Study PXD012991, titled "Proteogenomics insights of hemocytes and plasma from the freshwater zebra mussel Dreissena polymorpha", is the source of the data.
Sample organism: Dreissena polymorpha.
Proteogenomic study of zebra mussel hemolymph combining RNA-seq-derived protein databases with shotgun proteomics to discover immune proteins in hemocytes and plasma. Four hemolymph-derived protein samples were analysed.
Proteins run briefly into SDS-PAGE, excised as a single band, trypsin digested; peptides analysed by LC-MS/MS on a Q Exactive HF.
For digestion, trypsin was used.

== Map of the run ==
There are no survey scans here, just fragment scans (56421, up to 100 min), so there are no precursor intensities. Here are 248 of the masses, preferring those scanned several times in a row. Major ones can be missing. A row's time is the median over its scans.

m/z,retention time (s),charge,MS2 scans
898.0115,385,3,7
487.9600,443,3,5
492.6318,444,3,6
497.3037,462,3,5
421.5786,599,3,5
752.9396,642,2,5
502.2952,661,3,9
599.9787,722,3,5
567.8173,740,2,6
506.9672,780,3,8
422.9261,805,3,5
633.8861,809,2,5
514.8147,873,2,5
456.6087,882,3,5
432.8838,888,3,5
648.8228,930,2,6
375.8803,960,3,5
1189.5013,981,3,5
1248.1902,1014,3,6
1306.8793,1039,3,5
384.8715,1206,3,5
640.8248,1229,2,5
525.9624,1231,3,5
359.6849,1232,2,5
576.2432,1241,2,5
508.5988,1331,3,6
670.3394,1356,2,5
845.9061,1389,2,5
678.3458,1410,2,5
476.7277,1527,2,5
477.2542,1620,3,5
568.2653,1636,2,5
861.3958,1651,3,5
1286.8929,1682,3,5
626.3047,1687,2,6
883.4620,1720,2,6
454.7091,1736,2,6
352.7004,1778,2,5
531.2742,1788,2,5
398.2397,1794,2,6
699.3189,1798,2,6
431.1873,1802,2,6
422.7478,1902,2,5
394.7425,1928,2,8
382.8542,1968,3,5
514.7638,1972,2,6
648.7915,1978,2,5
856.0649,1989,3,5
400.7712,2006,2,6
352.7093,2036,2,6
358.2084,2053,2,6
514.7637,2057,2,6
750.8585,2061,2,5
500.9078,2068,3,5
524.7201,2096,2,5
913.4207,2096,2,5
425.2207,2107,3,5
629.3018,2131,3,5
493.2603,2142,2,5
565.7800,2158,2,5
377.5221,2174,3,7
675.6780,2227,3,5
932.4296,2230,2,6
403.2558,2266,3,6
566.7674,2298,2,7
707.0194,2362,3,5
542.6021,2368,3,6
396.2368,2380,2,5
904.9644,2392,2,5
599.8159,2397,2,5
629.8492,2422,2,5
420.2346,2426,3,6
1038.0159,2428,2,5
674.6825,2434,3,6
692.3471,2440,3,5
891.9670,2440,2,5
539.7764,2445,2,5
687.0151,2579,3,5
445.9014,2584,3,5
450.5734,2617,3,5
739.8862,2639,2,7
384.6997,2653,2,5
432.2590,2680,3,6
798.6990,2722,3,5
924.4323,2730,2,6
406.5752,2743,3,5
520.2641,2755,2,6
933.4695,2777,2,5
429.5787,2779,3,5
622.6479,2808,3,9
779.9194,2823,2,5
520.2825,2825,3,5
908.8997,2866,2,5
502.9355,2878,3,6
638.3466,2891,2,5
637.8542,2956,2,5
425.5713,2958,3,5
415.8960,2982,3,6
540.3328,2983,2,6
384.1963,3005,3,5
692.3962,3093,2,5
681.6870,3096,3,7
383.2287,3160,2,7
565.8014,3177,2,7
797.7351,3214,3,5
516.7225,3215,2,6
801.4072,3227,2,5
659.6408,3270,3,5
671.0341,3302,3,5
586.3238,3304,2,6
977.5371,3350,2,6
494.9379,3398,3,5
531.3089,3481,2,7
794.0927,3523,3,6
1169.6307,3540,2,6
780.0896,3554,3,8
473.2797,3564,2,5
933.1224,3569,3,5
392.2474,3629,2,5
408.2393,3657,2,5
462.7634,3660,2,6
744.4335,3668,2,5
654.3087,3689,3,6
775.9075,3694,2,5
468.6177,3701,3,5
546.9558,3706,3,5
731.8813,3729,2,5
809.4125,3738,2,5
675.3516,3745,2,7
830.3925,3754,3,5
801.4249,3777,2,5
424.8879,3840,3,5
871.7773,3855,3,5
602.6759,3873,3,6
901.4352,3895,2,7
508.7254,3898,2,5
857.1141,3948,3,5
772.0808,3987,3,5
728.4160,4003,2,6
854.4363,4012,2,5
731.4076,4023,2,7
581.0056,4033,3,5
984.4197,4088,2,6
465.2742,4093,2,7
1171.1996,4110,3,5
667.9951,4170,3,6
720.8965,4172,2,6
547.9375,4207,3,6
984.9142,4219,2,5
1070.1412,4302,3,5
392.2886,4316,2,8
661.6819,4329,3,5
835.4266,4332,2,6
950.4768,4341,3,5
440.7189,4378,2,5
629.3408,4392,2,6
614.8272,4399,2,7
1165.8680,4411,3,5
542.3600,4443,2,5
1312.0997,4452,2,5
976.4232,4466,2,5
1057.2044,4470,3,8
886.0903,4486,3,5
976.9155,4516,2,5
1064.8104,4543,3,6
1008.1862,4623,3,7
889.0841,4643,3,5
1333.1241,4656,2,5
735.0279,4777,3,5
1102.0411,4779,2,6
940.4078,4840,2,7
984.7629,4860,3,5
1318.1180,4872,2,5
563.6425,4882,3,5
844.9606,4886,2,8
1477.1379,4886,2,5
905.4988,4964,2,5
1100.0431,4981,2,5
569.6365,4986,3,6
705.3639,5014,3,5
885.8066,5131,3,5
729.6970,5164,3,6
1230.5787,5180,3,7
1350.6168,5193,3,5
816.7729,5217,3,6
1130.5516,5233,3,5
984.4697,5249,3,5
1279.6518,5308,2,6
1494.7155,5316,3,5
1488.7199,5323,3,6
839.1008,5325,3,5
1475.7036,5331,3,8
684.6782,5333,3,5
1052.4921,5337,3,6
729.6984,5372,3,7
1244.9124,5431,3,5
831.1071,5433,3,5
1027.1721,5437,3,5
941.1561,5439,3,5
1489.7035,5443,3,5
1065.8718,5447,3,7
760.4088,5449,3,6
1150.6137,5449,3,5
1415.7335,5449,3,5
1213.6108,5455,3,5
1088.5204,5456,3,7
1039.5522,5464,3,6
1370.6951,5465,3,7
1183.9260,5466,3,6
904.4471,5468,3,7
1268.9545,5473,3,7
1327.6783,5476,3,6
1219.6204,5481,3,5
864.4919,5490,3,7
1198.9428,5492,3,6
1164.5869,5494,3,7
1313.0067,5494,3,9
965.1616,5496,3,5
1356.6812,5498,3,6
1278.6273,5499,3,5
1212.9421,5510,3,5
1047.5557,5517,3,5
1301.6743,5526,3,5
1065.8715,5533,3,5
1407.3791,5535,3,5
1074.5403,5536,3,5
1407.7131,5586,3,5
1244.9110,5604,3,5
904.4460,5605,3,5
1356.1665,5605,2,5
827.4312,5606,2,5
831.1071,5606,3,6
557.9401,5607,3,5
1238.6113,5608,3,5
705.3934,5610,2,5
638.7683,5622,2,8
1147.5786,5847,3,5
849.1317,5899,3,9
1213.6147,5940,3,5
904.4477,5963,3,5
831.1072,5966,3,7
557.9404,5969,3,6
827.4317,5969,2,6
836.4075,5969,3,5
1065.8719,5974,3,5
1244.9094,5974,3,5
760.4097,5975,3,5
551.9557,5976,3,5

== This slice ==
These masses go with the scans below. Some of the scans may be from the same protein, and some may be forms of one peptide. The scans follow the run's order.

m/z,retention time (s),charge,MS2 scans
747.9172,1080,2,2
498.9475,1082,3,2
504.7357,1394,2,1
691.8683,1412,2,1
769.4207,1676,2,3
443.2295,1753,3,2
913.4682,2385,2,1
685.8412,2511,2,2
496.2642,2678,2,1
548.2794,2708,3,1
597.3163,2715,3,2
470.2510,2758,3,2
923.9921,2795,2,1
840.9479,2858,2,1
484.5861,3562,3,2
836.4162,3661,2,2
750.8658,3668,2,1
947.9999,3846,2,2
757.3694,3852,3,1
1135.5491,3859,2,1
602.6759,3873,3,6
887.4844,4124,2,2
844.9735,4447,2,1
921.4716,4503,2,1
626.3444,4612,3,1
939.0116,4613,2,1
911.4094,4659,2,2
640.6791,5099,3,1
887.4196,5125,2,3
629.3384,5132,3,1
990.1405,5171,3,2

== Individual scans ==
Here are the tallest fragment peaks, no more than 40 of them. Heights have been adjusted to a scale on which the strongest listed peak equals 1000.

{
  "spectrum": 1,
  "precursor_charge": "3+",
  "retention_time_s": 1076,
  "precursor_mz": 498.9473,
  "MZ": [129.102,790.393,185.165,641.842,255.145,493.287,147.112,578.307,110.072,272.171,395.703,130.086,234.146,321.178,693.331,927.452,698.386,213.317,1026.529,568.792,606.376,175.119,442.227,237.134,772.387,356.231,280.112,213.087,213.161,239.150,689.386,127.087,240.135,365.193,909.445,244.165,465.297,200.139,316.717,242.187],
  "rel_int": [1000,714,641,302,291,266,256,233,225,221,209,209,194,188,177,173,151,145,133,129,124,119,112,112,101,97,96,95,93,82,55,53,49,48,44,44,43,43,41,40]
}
Candidates:
1) VLKQVHPDTGVSSK: very strong
Peak identities:
immonium H 110.072
y(1)-H2O 129.102
y(1)-NH3 130.086
y(1) 147.112
a(2) 185.165
internal-PD 213.087
b(2) 213.161
y(2) 234.146
internal-VH 237.134
internal-LK 242.187
y(3) 321.178
internal-KQV 356.231
internal-QVH 365.193
y(8)^2 395.703
internal-KQVH 493.287
y(11)-H2O^2 568.792
y(6) 578.307
y(12)^2 641.842
y(13)-H2O^2 689.386
y(7) 693.331
y(13)^2 698.386
y(8)-H2O 772.387
y(8) 790.393
y(9)-H2O 909.445
y(9) 927.452
y(10) 1026.529

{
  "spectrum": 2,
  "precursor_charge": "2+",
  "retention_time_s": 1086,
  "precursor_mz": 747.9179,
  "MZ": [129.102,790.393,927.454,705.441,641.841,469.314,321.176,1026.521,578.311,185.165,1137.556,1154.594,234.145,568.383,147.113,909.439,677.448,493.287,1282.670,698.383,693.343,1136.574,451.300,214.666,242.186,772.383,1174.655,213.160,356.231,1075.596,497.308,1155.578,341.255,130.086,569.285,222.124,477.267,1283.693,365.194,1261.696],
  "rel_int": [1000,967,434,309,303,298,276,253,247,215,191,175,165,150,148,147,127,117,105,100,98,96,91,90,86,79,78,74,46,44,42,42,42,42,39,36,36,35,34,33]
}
Same neutral mass as scan 1, at another charge and at about the same time. Shared peaks include scan 1's y(3), y(6), y(7), y(8), y(9), y(10), y(12)^2 and y(13)^2.
Candidates:
1) VLKQVHPDTGVSSK: very strong
Peak identities:
y(1)-H2O 129.102
y(1)-NH3 130.086
y(1) 147.113
a(2) 185.165
b(2) 213.160
y(2) 234.145
internal-LK 242.186
y(3) 321.176
b(3) 341.255
internal-KQV 356.231
internal-QVH 365.194
b(4)-H2O 451.300
b(4) 469.314
y(5) 477.267
internal-KQVH 493.287
b(5) 568.383
y(11)-NH3^2 569.285
y(6) 578.311
y(12)^2 641.841
a(6) 677.448
y(7) 693.343
y(13)^2 698.383
b(6) 705.441
y(8)-H2O 772.383
y(8) 790.393
y(9)-H2O 909.439
y(9) 927.454
y(10) 1026.521
b(10) 1075.596
y(11)-H2O 1136.574
y(11)-NH3 1137.556
b(11) 1174.655
b(12) 1261.696
y(12) 1282.670

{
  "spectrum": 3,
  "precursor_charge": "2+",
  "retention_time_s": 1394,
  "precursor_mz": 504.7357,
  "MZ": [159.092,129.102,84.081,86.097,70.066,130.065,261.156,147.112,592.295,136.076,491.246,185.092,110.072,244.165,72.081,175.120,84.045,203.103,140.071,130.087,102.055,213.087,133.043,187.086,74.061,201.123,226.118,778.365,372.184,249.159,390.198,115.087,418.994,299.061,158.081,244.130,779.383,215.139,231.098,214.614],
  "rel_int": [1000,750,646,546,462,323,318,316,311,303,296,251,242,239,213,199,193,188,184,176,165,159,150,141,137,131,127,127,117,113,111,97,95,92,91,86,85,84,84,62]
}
Candidates:
1) ETWTTENK: very strong
Peak identities:
immonium T 74.061
immonium E-H2O 84.045
immonium K-NH3 84.081
a(1) 102.055
y(1)-H2O 129.102
y(1)-NH3 130.087
y(1) 147.112
immonium W 159.092
a(2) 203.103
b(2)-H2O 213.087
b(2) 231.098
y(2)-NH3 244.130
y(2) 261.156
y(3)-H2O 372.184
y(3) 390.198
y(4) 491.246
y(5) 592.295
y(6) 778.365

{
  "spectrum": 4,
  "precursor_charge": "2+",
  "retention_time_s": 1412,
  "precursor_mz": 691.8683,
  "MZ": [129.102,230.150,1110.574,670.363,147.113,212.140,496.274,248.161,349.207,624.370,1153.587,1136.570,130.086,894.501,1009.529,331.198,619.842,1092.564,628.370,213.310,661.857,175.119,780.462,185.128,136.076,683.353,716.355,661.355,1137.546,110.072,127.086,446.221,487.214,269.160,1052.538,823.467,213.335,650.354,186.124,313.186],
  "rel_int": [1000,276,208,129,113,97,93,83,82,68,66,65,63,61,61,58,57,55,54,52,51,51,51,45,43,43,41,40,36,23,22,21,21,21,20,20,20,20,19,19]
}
Candidates:
1) TKTDNGVK[Carbamyl]FTTK: moderate
2) [Carbamyl]-TKTDNGVKFTTK: very weak
The site of the modification is ambiguous.
Peak identities, taking the likeliest candidate:
y(1)-H2O 129.102
y(1)-NH3 130.086
y(1) 147.113
b(2)-H2O 212.140
b(2) 230.150
y(2) 248.161
b(3)-H2O 313.186
b(3) 331.198
y(3) 349.207
b(4) 446.221
y(4) 496.274
y(5)-NH3 650.354
p-NH3^2 683.353
b(7) 716.355
y(7) 823.467
y(9) 1052.538
y(10) 1153.587

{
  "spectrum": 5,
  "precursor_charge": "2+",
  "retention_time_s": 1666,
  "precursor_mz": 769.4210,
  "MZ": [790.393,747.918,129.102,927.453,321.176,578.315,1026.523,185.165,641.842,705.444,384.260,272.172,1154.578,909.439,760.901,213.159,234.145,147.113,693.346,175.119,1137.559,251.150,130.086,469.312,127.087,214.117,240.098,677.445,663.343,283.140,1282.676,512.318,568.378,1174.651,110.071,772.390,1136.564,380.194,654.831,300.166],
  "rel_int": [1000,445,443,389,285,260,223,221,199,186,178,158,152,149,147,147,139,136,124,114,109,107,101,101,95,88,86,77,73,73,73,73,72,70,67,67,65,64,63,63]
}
Compared with scan 2, this peptide measures about 43.01 Da heavier. The peaks in common include scan 2's y(1), y(2), y(3), y(6), y(7), y(8), y(9) and y(10). Shifted by that mass, divided by the ion's charge: that scan's b(3) to 384.260, b(4) to 512.318, y(12)^2 to 663.343.
Candidates:
1) VLK[Carbamyl]QVHPDTGVSSK: strong
Peak identities:
immonium H 110.071
y(1)-H2O 129.102
y(1)-NH3 130.086
y(1) 147.113
a(2) 185.165
b(2) 213.159
y(2) 234.145
internal-K[Carbamyl]Q-CO 272.172
internal-K[Carbamyl]Q 300.166
y(3) 321.176
b(3) 384.260
b(4) 512.318
y(6) 578.315
y(12)-NH3^2 654.831
y(12)^2 663.343
y(7) 693.346
p-NH3^2 760.901
y(8)-H2O 772.390
y(8) 790.393
y(9)-H2O 909.439
y(9) 927.453
y(10) 1026.523
y(11)-H2O 1136.564
y(11)-NH3 1137.559
y(11) 1154.578

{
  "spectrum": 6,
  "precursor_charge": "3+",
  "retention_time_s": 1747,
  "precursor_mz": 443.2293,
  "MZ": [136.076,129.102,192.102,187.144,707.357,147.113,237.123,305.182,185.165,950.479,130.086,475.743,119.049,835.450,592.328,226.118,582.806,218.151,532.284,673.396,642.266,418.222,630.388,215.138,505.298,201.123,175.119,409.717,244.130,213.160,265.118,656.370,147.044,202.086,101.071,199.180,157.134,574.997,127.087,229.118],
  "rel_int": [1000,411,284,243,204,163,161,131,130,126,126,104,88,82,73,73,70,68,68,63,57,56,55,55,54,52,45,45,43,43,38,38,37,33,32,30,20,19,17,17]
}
Candidates:
1) YTLDKDSSISAK: very strong
Peak identities:
y(1)-H2O 129.102
y(1)-NH3 130.086
immonium Y 136.076
y(1) 147.113
internal-TL-CO 187.144
y(2)-NH3 201.123
internal-TL 215.138
y(2) 218.151
internal-LD 229.118
a(2) 237.123
internal-DK 244.130
b(2) 265.118
y(3) 305.182
y(8)-NH3^2 409.717
y(9)^2 475.743
y(5) 505.298
y(10)^2 532.284
y(11)^2 582.806
y(6) 592.328
y(7) 707.357
y(8) 835.450
y(9) 950.479

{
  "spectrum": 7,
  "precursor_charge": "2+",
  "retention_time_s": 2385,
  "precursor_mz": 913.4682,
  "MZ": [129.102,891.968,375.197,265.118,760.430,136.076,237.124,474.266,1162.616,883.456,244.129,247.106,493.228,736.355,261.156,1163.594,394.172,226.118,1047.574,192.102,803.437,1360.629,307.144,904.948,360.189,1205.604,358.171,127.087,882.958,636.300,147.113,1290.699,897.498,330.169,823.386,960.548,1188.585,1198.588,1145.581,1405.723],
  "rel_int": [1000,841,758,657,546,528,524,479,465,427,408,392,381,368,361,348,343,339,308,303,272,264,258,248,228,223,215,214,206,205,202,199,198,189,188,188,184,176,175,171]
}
Candidates:
1) YTLDK[Carbamyl]DSSISAKVNNK: weak
2) YTLDKDSSISAK[Carbamyl]VNNK: very weak
The site of the modification is ambiguous.
Peak identities, taking the likeliest candidate:
y(1)-H2O 129.102
immonium Y 136.076
y(1) 147.113
a(2) 237.124
y(2)-NH3 244.129
b(2)-H2O 247.106
y(2) 261.156
b(2) 265.118
y(3)-NH3 358.171
b(3)-H2O 360.189
y(3) 375.197
y(4) 474.266
b(4) 493.228
y(7) 760.430
p-NH3^2 904.948
y(9) 960.548
y(10) 1047.574
y(11)-NH3 1145.581
y(11) 1162.616

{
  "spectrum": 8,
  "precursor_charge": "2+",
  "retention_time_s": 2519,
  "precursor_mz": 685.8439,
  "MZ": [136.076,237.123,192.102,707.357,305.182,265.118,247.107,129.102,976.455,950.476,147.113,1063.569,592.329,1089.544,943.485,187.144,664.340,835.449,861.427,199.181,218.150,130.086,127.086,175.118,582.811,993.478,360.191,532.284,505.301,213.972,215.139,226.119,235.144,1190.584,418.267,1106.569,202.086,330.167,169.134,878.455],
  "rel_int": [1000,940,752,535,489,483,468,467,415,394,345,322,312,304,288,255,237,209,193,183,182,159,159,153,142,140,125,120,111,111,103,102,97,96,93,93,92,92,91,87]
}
Against scan 6, this peptide measures about 43.01 Da heavier. The peaks in common include that scan's b(2), y(1), y(2), y(3), y(5), y(6) and y(7). Moved by the same mass: that scan's y(8) to 878.455, y(9) to 993.478.
Candidates:
1) YTLDK[Carbamyl]DSSISAK: strong
Peak identities:
y(1)-H2O 129.102
y(1)-NH3 130.086
immonium Y 136.076
y(1) 147.113
internal-TL-CO 187.144
internal-TL 215.139
y(2) 218.150
a(2) 237.123
b(2)-H2O 247.107
b(2) 265.118
y(3) 305.182
internal-TLD 330.167
b(3)-H2O 360.191
y(4) 418.267
y(5) 505.301
y(6) 592.329
y(7) 707.357
y(8)-NH3 861.427
y(8) 878.455
y(9)-NH3 976.455
y(9) 993.478
y(10)-NH3 1089.544
y(10) 1106.569
y(11)-NH3 1190.584

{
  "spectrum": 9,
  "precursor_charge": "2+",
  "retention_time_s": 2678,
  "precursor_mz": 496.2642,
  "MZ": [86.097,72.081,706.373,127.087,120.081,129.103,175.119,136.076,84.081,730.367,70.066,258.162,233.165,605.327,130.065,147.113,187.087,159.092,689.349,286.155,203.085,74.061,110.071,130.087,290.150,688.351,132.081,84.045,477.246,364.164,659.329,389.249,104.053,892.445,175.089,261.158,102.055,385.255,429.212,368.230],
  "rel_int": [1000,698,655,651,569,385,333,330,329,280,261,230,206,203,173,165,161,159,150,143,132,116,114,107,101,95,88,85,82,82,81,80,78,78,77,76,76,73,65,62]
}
Candidates:
1) VWTSELTR: very strong
Peak identities:
immonium V 72.081
immonium T 74.061
immonium E-H2O 84.045
immonium L/I 86.097
immonium E 102.055
immonium W 159.092
y(1) 175.119
a(2) 258.162
b(2) 286.155
y(3) 389.249
y(5) 605.327
y(6)-NH3 689.349
y(6) 706.373
y(7) 892.445

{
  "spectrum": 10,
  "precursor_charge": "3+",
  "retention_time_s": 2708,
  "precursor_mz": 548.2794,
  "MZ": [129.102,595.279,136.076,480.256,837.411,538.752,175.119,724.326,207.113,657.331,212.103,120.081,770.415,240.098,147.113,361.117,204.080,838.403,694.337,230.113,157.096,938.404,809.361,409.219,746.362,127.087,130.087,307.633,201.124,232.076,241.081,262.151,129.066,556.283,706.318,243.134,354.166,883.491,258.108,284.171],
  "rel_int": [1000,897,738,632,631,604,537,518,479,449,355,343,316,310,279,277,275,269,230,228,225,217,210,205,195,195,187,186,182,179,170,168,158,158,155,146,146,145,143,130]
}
Candidates:
1) C[Carbamidomethyl]AEVATQLLTSANHK: very strong
Peak identities:
y(1)-H2O 129.102
y(1)-NH3 130.087
y(1) 147.113
a(2) 204.080
b(2) 232.076
y(2) 284.171
b(3) 361.117
y(5) 556.283
y(6) 657.331
y(7) 770.415
y(8) 883.491

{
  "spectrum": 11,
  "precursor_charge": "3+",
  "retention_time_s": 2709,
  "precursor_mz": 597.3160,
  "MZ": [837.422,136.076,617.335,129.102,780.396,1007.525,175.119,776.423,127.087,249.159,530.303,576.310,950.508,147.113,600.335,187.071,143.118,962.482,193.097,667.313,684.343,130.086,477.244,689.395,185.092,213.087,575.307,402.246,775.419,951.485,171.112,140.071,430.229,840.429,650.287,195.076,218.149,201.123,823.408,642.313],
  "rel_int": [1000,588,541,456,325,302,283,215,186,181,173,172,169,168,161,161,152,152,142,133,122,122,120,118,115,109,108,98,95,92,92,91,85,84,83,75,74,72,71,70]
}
Candidates:
1) [Carbamyl]-VNNKGQVGLGYSQNIR: weak
2) VNNK[Carbamyl]GQVGLGYSQNIR: very weak
The site of the modification is ambiguous.
Peak identities, taking the likeliest candidate:
immonium Y 136.076
internal-GL-CO 143.118
internal-GL 171.112
y(1) 175.119
y(3) 402.246
y(4) 530.303
y(5) 617.335
b(6)-NH3 667.313
b(6) 684.343
y(6) 780.396
b(8)-NH3 823.408
y(7) 837.422
b(8) 840.429
y(8) 950.508
y(9) 1007.525

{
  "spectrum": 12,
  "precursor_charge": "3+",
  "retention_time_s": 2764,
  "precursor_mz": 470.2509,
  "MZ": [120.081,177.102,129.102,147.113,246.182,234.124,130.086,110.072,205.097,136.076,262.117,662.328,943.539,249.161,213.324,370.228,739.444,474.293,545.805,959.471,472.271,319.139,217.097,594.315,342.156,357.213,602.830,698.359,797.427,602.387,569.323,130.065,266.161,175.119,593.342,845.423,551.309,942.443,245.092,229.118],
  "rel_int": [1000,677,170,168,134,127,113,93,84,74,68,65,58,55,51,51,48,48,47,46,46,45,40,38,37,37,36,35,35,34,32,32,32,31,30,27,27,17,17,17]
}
Candidates:
1) GFNFGFHKVEVK: very strong
Peak identities:
immonium H 110.072
immonium F 120.081
y(1)-H2O 129.102
y(1)-NH3 130.086
y(1) 147.113
a(2) 177.102
b(2) 205.097
internal-VE 229.118
internal-FN-CO 234.124
y(2) 246.182
internal-FN 262.117
internal-HK 266.161
b(3) 319.139
internal-GFH 342.156
y(3)-H2O 357.213
y(6)^2 370.228
y(8)^2 472.271
y(4) 474.293
y(9)^2 545.805
y(10)-NH3^2 594.315
y(5) 602.387
y(10)^2 602.830
y(6) 739.444
y(8) 943.539

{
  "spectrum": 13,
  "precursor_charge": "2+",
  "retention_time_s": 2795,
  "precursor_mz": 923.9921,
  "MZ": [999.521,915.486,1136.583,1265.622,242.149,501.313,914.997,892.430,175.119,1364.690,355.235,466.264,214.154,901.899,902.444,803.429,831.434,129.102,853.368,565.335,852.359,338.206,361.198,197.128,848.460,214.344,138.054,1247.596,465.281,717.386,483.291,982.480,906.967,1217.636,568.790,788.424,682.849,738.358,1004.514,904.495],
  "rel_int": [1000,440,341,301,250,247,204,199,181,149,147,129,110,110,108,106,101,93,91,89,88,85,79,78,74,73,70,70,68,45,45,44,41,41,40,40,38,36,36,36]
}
Candidates:
1) QLLQVEHPNATDVVQR: very strong
Peak identities:
y(1) 175.119
a(2) 214.154
b(2) 242.149
b(3)-NH3 338.206
b(3) 355.235
b(4)-H2O 465.281
b(4)-NH3 466.264
b(4) 483.291
y(4) 501.313
b(5)-NH3 565.335
y(10)^2 568.790
y(12)^2 682.849
y(6) 717.386
y(13)-NH3^2 738.358
y(7) 788.424
b(7)-NH3 831.434
b(7) 848.460
p-NH3^2 915.486
y(9) 999.521
y(10) 1136.583
y(11) 1265.622
y(12) 1364.690

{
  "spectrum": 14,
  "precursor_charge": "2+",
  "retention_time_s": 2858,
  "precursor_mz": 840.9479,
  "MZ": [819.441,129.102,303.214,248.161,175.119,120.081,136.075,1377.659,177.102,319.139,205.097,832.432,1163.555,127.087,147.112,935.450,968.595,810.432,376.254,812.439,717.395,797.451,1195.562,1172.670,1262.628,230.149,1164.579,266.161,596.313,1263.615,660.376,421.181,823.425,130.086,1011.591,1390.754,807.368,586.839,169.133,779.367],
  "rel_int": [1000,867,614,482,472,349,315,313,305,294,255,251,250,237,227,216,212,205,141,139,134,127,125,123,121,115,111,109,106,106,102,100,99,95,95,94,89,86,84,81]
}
Relative to scan 12, the neutral mass is about 272.15 Da heavier. Shared peaks include scan 12's b(2), b(3) and y(1). Moved by the same mass: scan 12's y(6) to 1011.591 (y(8) here).
Candidates:
1) GFNFGFHKVEVK[Carbamyl]TK: moderate
Peak identities:
immonium F 120.081
y(1)-H2O 129.102
y(1)-NH3 130.086
y(1) 147.112
a(2) 177.102
b(2) 205.097
y(2)-H2O 230.149
y(2) 248.161
b(3) 319.139
y(13)^2 812.439
p-NH3^2 832.432
b(8) 935.450
y(8) 1011.591
b(10) 1163.555
b(11) 1262.628

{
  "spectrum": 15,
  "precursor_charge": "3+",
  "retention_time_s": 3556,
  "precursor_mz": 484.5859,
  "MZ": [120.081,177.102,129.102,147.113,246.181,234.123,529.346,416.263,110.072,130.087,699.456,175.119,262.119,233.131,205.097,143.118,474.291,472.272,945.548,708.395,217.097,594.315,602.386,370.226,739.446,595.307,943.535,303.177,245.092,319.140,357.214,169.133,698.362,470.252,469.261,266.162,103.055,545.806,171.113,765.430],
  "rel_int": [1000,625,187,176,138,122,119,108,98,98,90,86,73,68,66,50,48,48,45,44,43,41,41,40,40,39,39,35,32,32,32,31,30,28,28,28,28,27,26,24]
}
Candidates: unidentified

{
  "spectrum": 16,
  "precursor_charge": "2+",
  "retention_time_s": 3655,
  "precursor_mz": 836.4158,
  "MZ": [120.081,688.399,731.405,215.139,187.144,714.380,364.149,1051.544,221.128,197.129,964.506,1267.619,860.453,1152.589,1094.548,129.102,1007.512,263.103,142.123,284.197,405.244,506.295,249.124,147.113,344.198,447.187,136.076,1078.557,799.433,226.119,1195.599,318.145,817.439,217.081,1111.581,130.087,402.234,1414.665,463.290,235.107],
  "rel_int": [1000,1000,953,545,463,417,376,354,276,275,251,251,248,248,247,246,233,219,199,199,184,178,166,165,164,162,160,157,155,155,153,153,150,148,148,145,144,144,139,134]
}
Candidates:
1) LTFDTSFEPQTSK[Carbamyl]K: strong
Peak identities:
immonium F 120.081
y(1)-H2O 129.102
y(1)-NH3 130.087
y(1) 147.113
a(2) 187.144
b(2)-H2O 197.129
b(2) 215.139
internal-DT 217.081
internal-TF-CO 221.128
internal-PQ 226.119
internal-SF 235.107
internal-TF 249.124
internal-FD 263.103
b(3)-H2O 344.198
internal-TFD 364.149
y(3) 405.244
y(4) 506.295
y(6)-NH3 714.380
y(6) 731.405
y(7) 860.453
y(8) 1007.512
y(9) 1094.548
y(10) 1195.599

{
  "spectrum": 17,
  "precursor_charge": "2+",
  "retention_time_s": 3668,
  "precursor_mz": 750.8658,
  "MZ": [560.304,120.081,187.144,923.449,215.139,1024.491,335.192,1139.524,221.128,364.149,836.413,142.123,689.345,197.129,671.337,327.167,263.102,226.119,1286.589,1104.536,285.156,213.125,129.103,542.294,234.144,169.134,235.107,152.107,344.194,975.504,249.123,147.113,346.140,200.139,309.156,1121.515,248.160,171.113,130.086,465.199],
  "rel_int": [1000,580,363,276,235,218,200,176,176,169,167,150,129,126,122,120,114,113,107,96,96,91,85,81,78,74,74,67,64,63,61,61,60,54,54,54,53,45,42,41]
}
Against scan 16, this peptide measures about 171.10 Da lighter. The peaks in common include that scan's b(2) and y(1). Moved by the same mass: that scan's y(3) to 234.144 (y(2) here), y(4) to 335.192 (y(3) here), y(6) to 560.304 (y(5) here), y(7) to 689.345 (y(6) here), y(8) to 836.413 (y(7) here).
Candidates:
1) LTFDTSFEPQTSK: very strong
Peak identities:
immonium F 120.081
y(1)-H2O 129.103
y(1)-NH3 130.086
y(1) 147.113
a(2) 187.144
b(2)-H2O 197.129
b(2) 215.139
internal-TF-CO 221.128
internal-PQ 226.119
y(2) 234.144
internal-SF 235.107
internal-TF 249.123
internal-FD 263.102
internal-PQT-H2O 309.156
internal-PQT 327.167
y(3) 335.192
b(3)-H2O 344.194
internal-TFD-H2O 346.140
internal-TFD 364.149
internal-TFDT 465.199
y(5)-H2O 542.294
y(5) 560.304
y(6)-H2O 671.337
y(6) 689.345
y(7) 836.413
y(8) 923.449
y(9) 1024.491
y(10)-H2O 1121.515
y(10) 1139.524
y(11) 1286.589

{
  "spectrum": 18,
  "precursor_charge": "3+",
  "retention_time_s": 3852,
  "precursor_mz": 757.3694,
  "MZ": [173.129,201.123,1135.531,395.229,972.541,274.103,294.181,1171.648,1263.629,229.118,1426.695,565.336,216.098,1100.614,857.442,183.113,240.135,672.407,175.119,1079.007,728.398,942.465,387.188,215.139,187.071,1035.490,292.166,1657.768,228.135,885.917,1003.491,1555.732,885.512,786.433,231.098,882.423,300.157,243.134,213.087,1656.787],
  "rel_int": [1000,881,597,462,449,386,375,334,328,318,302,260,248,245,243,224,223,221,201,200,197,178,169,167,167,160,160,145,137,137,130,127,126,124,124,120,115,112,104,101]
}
Candidates:
1) LSGELNTEYKYDEYGLTFK: very strong
Peak identities:
a(2) 173.129
b(2)-H2O 183.113
internal-GE 187.071
b(2) 201.123
internal-TE-H2O 213.087
internal-LT 215.139
internal-NT 216.098
internal-LN 228.135
internal-TE 231.098
b(3)-H2O 240.135
internal-EL 243.134
internal-SGE 274.103
internal-YK 292.166
y(2) 294.181
internal-GEL 300.157
b(4) 387.188
y(3) 395.229
y(5) 565.336
y(6) 728.398
y(7) 857.442
y(14)^2 885.917
y(15)^2 942.465
y(17)^2 1035.490
y(18)^2 1079.007
y(9) 1135.531
y(10) 1263.629
y(11) 1426.695
y(12) 1555.732
y(13) 1656.787

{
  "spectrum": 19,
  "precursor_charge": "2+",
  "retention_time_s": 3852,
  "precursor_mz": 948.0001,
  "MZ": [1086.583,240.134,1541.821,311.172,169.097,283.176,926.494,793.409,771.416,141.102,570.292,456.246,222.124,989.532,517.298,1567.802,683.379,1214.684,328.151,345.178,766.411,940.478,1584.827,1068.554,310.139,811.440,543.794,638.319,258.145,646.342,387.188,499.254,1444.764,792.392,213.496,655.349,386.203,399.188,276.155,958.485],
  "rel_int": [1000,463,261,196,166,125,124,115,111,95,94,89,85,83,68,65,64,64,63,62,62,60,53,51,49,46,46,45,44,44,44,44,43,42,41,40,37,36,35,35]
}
Candidates: none found

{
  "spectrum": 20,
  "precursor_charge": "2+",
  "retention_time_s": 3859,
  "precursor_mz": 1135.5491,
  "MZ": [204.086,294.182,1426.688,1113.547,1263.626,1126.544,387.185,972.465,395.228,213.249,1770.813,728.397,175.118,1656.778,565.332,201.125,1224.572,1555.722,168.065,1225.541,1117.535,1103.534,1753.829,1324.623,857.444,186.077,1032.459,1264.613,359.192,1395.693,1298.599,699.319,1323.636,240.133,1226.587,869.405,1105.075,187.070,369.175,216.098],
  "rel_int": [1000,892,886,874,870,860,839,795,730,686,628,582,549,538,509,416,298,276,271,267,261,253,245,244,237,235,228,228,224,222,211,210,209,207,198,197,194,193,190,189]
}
Same neutral mass as scan 18, in a different charge state and at about the same time. Recurring here: that scan's y(3), y(5), y(6), y(7), y(10), y(11), y(12) and y(13).
Candidates:
1) LSGELNTEYKYDEYGLTFK: very strong
Peak identities:
internal-GE 187.070
b(2) 201.125
internal-NT 216.098
b(3)-H2O 240.133
y(2) 294.182
a(4) 359.192
b(4)-H2O 369.175
b(4) 387.185
y(3) 395.228
y(5) 565.332
y(6) 728.397
y(7) 857.444
y(8) 972.465
b(10)-H2O 1117.535
p-H2O^2 1126.544
y(10) 1263.626
y(11) 1426.688
y(12) 1555.722
y(13) 1656.778
y(14) 1770.813

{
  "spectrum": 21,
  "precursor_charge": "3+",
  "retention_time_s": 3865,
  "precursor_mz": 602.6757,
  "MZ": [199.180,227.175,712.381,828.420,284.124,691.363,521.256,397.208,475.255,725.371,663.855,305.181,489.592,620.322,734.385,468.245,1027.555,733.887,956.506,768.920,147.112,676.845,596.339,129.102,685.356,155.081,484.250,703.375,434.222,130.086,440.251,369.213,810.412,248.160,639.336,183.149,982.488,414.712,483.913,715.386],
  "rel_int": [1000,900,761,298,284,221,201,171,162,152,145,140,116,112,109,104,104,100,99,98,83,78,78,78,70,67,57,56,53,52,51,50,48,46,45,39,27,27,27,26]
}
Candidates: none found

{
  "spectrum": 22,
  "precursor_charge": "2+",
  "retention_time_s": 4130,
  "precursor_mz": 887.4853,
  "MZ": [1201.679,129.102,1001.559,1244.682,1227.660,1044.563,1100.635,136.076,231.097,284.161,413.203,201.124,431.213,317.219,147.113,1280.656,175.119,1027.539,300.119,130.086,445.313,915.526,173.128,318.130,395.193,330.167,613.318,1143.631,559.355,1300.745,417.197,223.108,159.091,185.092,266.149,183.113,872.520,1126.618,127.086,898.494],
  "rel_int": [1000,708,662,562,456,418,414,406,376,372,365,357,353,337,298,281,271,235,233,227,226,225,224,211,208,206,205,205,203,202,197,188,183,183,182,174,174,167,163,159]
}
Candidates:
1) LSTEVTVEDQLAK[Carbamyl]GLK: weak
Peak identities:
y(1)-H2O 129.102
y(1)-NH3 130.086
y(1) 147.113
a(2) 173.128
b(2)-H2O 183.113
b(2) 201.124
internal-TE 231.097
b(3)-H2O 284.161
internal-STE-H2O 300.119
y(3) 317.219
internal-STE 318.130
internal-TEV 330.167
b(4)-H2O 413.203
internal-STEV 417.197
b(4) 431.213
y(5) 559.355
b(6)-H2O 613.318
y(8)-NH3 898.494
y(8) 915.526
y(9)-NH3 1027.539
y(9) 1044.563
y(10)-NH3 1126.618
y(10) 1143.631
y(11)-NH3 1227.660
y(11) 1244.682

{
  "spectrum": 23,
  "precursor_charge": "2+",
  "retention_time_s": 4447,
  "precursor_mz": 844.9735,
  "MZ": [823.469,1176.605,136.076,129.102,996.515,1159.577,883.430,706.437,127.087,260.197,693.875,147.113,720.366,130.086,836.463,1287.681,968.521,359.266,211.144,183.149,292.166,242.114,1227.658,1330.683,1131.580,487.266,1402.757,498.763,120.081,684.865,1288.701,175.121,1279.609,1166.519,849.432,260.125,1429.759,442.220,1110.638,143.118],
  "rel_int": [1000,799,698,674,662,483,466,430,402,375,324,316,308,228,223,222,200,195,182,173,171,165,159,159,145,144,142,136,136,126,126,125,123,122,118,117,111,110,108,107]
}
Candidates:
1) RESYAIYIYK[Carbamyl]VLK: strong
Peak identities:
y(1)-H2O 129.102
y(1)-NH3 130.086
immonium Y 136.076
y(1) 147.113
y(2) 260.197
y(3) 359.266
b(7)^2 442.220
b(8)^2 498.763
b(6) 720.366
p-NH3^2 836.463
b(7) 883.430
a(8) 968.521
b(8) 996.515
a(9) 1131.580
b(9) 1159.577
b(10) 1330.683
b(11) 1429.759

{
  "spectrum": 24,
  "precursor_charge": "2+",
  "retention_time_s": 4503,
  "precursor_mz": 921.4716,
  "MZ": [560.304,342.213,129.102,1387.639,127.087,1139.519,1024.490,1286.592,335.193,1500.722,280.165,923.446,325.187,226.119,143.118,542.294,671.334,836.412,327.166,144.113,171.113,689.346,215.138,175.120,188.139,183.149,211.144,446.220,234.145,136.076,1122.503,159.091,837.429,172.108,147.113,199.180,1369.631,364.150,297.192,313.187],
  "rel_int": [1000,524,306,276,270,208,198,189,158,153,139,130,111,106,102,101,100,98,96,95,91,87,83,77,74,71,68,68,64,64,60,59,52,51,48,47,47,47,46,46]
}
Against scan 17, this peptide measures about 341.21 Da heavier. The peaks in common include scan 17's y(3), y(5), y(6), y(7), y(8), y(9), y(10) and y(11).
Candidates:
1) GLK[Carbamyl]LTFDTSFEPQTSK: strong
Peak identities:
y(1)-H2O 129.102
a(2) 143.118
y(1) 147.113
b(2) 171.113
internal-LT 215.138
internal-PQ 226.119
y(2) 234.145
b(3)-NH3 325.187
internal-PQT 327.166
y(3) 335.193
b(3) 342.213
internal-TFD 364.150
y(4)-NH3 446.220
y(5)-H2O 542.294
y(5) 560.304
y(6)-H2O 671.334
y(6) 689.346
y(7) 836.412
y(8) 923.446
y(9) 1024.490
y(10)-NH3 1122.503
y(10) 1139.519
y(11) 1286.592
y(12)-H2O 1369.631
y(12) 1387.639
y(13) 1500.722

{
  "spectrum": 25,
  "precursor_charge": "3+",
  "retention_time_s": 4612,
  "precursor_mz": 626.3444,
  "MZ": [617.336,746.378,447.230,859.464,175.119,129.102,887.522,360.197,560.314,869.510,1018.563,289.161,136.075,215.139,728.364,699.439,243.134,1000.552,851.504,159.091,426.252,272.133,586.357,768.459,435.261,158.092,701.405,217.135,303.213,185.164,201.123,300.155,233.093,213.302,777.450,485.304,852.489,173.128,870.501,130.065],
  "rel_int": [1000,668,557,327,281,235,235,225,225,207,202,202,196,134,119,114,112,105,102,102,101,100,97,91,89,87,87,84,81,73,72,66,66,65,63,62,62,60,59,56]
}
Candidates:
1) SGVKLTLSTMLEGLSAGGR: very strong
Peak identities:
y(1)-NH3 158.092
internal-LS-CO 173.128
y(1) 175.119
internal-LS 201.123
internal-LT 215.139
internal-LE 243.134
y(3)-NH3 272.133
y(3) 289.161
internal-LEG 300.155
y(4) 360.197
b(9)-H2O^2 435.261
y(5) 447.230
b(5) 485.304
y(6) 560.314
b(6) 586.357
y(7) 617.336
b(7) 699.439
y(8)-H2O 728.364
y(8) 746.378
b(8)-H2O 768.459
y(9) 859.464
b(9)-H2O 869.510
b(9)-NH3 870.501
b(9) 887.522
b(10)-H2O 1000.552
b(10) 1018.563

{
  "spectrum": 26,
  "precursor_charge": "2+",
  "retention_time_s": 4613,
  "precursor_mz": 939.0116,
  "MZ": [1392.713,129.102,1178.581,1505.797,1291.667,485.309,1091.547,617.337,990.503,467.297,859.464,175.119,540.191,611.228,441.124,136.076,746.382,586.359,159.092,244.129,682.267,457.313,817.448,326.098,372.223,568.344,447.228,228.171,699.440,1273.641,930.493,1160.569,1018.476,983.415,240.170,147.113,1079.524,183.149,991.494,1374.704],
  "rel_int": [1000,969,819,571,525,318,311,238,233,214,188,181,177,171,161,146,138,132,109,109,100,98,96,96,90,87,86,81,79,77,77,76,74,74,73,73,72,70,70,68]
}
Same neutral mass as scan 25, at another charge and at about the same time. Shared peaks include scan 25's b(5), b(6), b(7), y(1), y(5), y(7), y(8) and y(9).
Candidates:
1) SGVKLTLSTMLEGLSAGGR: very strong
Peak identities:
y(1) 175.119
internal-VK 228.171
b(3) 244.129
b(4) 372.223
y(5) 447.228
a(5) 457.313
b(5)-H2O 467.297
b(5) 485.309
b(6)-H2O 568.344
b(6) 586.359
y(7) 617.337
b(7) 699.440
y(8) 746.382
y(16)^2 817.448
y(9) 859.464
p-NH3^2 930.493
y(10) 990.503
y(11) 1091.547
y(12)-H2O 1160.569
y(12) 1178.581
y(13) 1291.667
y(14)-H2O 1374.704
y(14) 1392.713
y(15) 1505.797

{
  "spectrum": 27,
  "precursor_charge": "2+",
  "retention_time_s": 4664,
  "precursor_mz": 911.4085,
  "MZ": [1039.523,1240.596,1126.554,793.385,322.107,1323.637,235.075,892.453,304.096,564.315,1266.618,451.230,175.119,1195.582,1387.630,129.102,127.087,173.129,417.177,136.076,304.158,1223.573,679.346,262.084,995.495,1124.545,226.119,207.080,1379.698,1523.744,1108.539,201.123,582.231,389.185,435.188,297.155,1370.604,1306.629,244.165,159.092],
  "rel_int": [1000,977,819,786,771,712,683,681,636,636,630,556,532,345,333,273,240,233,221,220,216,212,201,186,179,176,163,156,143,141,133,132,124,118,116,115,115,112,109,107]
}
Candidates:
1) AM[Dioxidation]SIM[Oxidation]NSFVNDIFER: strong
Peak identities:
internal-SI-CO 173.129
y(1) 175.119
internal-SI 201.123
a(2) 207.080
b(2) 235.075
internal-M[Oxidation]N 262.084
b(3)-H2O 304.096
b(3) 322.107
b(4)-H2O 417.177
b(4) 435.188
y(3) 451.230
y(4) 564.315
b(5) 582.231
y(5) 679.346
y(6) 793.385
y(7) 892.453
y(8) 1039.523
y(9)-H2O 1108.539
y(9) 1126.554
y(10)-NH3 1223.573
y(10) 1240.596
y(11)-CH4SO 1323.637
y(11)-NH3 1370.604
y(11) 1387.630
y(13)-CH4SO 1523.744

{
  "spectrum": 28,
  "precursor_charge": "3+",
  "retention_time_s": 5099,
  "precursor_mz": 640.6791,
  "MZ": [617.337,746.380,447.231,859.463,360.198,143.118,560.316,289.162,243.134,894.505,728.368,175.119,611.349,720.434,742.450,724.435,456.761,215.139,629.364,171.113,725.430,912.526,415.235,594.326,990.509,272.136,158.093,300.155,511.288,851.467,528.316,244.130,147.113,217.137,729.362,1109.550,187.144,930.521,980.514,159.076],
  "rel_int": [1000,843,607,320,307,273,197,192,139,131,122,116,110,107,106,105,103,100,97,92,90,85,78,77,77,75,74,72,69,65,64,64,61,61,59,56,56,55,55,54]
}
Relative to scan 25, this peptide measures about 43.00 Da heavier. Recurring here: scan 25's y(1), y(3), y(4), y(5), y(6), y(7), y(8) and y(9). Moved by the same mass: scan 25's b(5) to 528.316, b(6) to 629.364, b(7) to 742.450, b(9) to 930.521.
Candidates:
1) SGVK[Carbamyl]LTLSTMLEGLSAGGR: strong
Peak identities:
internal-GL-CO 143.118
y(1)-NH3 158.093
internal-SA 159.076
internal-GL 171.113
y(1) 175.119
internal-LT-CO 187.144
internal-LT 215.139
internal-LE 243.134
b(3) 244.130
y(3)-NH3 272.136
y(3) 289.162
internal-LEG 300.155
y(4) 360.198
b(4) 415.235
y(5) 447.231
b(9)-H2O^2 456.761
b(5)-NH3 511.288
b(5) 528.316
y(6) 560.316
b(6)-H2O 611.349
y(7) 617.337
b(6) 629.364
b(7)-H2O 724.435
b(7)-NH3 725.430
y(8)-H2O 728.368
y(8)-NH3 729.362
b(7) 742.450
y(8) 746.380
y(9) 859.463
b(9)-H2O 912.526
b(9) 930.521
y(10) 990.509

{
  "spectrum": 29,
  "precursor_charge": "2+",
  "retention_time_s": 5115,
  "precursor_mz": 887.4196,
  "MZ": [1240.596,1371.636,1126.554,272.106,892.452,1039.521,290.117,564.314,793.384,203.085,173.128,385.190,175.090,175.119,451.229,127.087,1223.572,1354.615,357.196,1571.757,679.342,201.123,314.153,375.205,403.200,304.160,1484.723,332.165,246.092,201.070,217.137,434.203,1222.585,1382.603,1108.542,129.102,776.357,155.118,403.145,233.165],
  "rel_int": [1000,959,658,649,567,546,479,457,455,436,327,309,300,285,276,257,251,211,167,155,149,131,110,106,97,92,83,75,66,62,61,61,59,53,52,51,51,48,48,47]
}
Relative to scan 27, the neutral mass is about 47.98 Da lighter. Recurring here: scan 27's y(3), y(4), y(5), y(6), y(7), y(8), y(9) and y(10).
Candidates:
1) AMSIMNSFVNDIFER: very strong
Peak identities:
internal-SI-CO 173.128
a(2) 175.090
y(1) 175.119
internal-SI 201.123
b(2) 203.085
internal-MN 246.092
b(3)-H2O 272.106
b(3) 290.117
y(2) 304.160
internal-MSI-H2O 314.153
internal-MSI 332.165
a(4) 375.205
b(4)-H2O 385.190
b(4) 403.200
y(3)-NH3 434.203
y(3) 451.229
y(4) 564.314
y(5) 679.342
y(6)-NH3 776.357
y(6) 793.384
y(7) 892.452
y(8) 1039.521
y(9)-H2O 1108.542
y(9) 1126.554
y(10)-H2O 1222.585
y(10)-NH3 1223.572
y(10) 1240.596
y(11)-NH3 1354.615
y(11) 1371.636
y(12) 1484.723
y(13) 1571.757

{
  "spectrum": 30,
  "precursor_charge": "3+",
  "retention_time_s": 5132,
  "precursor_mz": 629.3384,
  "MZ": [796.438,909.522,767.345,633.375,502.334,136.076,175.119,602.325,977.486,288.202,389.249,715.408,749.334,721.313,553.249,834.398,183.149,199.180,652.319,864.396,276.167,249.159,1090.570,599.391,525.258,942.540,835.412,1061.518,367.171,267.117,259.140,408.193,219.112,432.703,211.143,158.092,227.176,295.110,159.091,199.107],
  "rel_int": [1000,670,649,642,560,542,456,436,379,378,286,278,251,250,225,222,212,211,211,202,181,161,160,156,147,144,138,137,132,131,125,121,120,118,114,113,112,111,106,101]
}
Candidates:
1) AGTHWVDPILYMLLTR: very strong
Peak identities:
immonium Y 136.076
y(1)-NH3 158.092
immonium W 159.091
y(1) 175.119
internal-PI-CO 183.149
internal-IL-CO 199.180
internal-PI 211.143
internal-IL 227.176
y(2)-NH3 259.140
internal-YM-CO 267.117
y(2) 276.167
internal-YM 295.110
b(4) 367.171
y(3) 389.249
internal-LYM 408.193
b(8)^2 432.703
y(4) 502.334
a(5) 525.258
b(5) 553.249
y(5) 633.375
b(6) 652.319
b(7)-H2O 749.334
b(7) 767.345
y(6) 796.438
b(8) 864.396
y(7) 909.522
b(9) 977.486
b(10) 1090.570

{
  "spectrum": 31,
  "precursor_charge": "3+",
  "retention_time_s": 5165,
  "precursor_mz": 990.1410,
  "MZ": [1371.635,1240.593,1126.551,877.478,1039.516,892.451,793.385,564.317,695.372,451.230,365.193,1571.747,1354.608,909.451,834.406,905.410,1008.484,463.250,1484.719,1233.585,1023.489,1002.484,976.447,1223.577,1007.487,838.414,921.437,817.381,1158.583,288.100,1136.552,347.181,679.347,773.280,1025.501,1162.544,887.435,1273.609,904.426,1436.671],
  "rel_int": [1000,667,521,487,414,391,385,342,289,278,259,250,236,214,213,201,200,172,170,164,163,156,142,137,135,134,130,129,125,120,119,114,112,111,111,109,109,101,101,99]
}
Candidates: unassigned

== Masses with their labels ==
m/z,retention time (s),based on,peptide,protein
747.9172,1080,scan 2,VLKQVHPDTGVSSK,Histone H2B (A0A9D3XW91)
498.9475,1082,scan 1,VLKQVHPDTGVSSK,Histone H2B (A0A9D3XW91)
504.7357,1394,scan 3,ETWTTENK,Voltage-dependent anion-selective channel protein 2 (A0A9D4DEK2)
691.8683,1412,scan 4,TKTDNGVK[Carbamyl]FTTK (uncertain),"Voltage-dependent anion-selective channel protein 2 (A0A9D4DEK2), if the peptide is right"
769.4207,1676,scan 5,VLK[Carbamyl]QVHPDTGVSSK,Histone H2B (A0A9D3XW91)
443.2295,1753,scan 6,YTLDKDSSISAK,Voltage-dependent anion-selective channel protein 2 (A0A9D4DEK2)
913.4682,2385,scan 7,YTLDK[Carbamyl]DSSISAKVNNK (uncertain),"Voltage-dependent anion-selective channel protein 2 (A0A9D4DEK2), if the peptide is right"
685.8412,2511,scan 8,YTLDK[Carbamyl]DSSISAK,Voltage-dependent anion-selective channel protein 2 (A0A9D4DEK2)
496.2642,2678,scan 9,VWTSELTR,6-phosphofructo-2-kinase domain-containing protein (A0A9D4MMB4)
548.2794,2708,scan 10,C[Carbamidomethyl]AEVATQLLTSANHK,Dynamin N-terminal domain-containing protein (A0A9D4DVC2)
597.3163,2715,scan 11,[Carbamyl]-VNNKGQVGLGYSQNIR (site uncertain),Voltage-dependent anion-selective channel protein 2 (A0A9D4DEK2)
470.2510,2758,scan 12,GFNFGFHKVEVK,Voltage-dependent anion-selective channel protein 2 (A0A9D4DEK2)
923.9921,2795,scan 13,QLLQVEHPNATDVVQR,Uncharacterized protein (A0A9D4LF77)
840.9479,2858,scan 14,GFNFGFHKVEVK[Carbamyl]TK (uncertain),"Voltage-dependent anion-selective channel protein 2 (A0A9D4DEK2), if the peptide is right"
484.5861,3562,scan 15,unassigned,-
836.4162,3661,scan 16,LTFDTSFEPQTSK[Carbamyl]K,Voltage-dependent anion-selective channel protein 2 (A0A9D4DEK2)
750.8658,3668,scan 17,LTFDTSFEPQTSK,Voltage-dependent anion-selective channel protein 2 (A0A9D4DEK2)
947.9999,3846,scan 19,unassigned,-
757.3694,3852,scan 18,LSGELNTEYKYDEYGLTFK,Voltage-dependent anion-selective channel protein 2 (A0A9D4DEK2)
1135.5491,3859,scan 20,LSGELNTEYKYDEYGLTFK,Voltage-dependent anion-selective channel protein 2 (A0A9D4DEK2)
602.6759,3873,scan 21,unassigned,-
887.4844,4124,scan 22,LSTEVTVEDQLAK[Carbamyl]GLK (uncertain),"Voltage-dependent anion-selective channel protein 2 (A0A9D4DEK2), if the peptide is right"
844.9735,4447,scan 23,RESYAIYIYK[Carbamyl]VLK,Histone H2B (A0A9D3XW91)
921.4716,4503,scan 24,GLK[Carbamyl]LTFDTSFEPQTSK,Voltage-dependent anion-selective channel protein 2 (A0A9D4DEK2)
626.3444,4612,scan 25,SGVKLTLSTMLEGLSAGGR,Voltage-dependent anion-selective channel protein 2 (A0A9D4DEK2)
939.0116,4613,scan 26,SGVKLTLSTMLEGLSAGGR,Voltage-dependent anion-selective channel protein 2 (A0A9D4DEK2)
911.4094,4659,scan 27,AM[Dioxidation]SIM[Oxidation]NSFVNDIFER,Histone H2B (A0A9D3XW91)
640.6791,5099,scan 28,SGVK[Carbamyl]LTLSTMLEGLSAGGR,Voltage-dependent anion-selective channel protein 2 (A0A9D4DEK2)
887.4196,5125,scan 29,AMSIMNSFVNDIFER,Histone H2B (A0A9D3XW91)
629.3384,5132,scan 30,AGTHWVDPILYMLLTR,Sulfotransferase domain-containing protein (A0A9D4I0C9)
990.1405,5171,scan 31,unassigned,-

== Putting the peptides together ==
- Scans 1, 2, 5, 23, 27 and 29: 3 peptides of Histone H2B (DPMN_194676, A0A9D3XW91). These scans cover residues 33-71 of its 171 residues.
- Scans 3, 6, 8, 11, 12, 16, 17, 18, 20, 24, 25, 26 and 28: 9 peptides of Voltage-dependent anion-selective channel protein 2 (DPMN_181893, A0A9D4DEK2). These scans cover residues 20-31, 53-79, 93-109 and 224-270 of its 280 residues. Scans 4, 7, 14 and 22 may belong here too.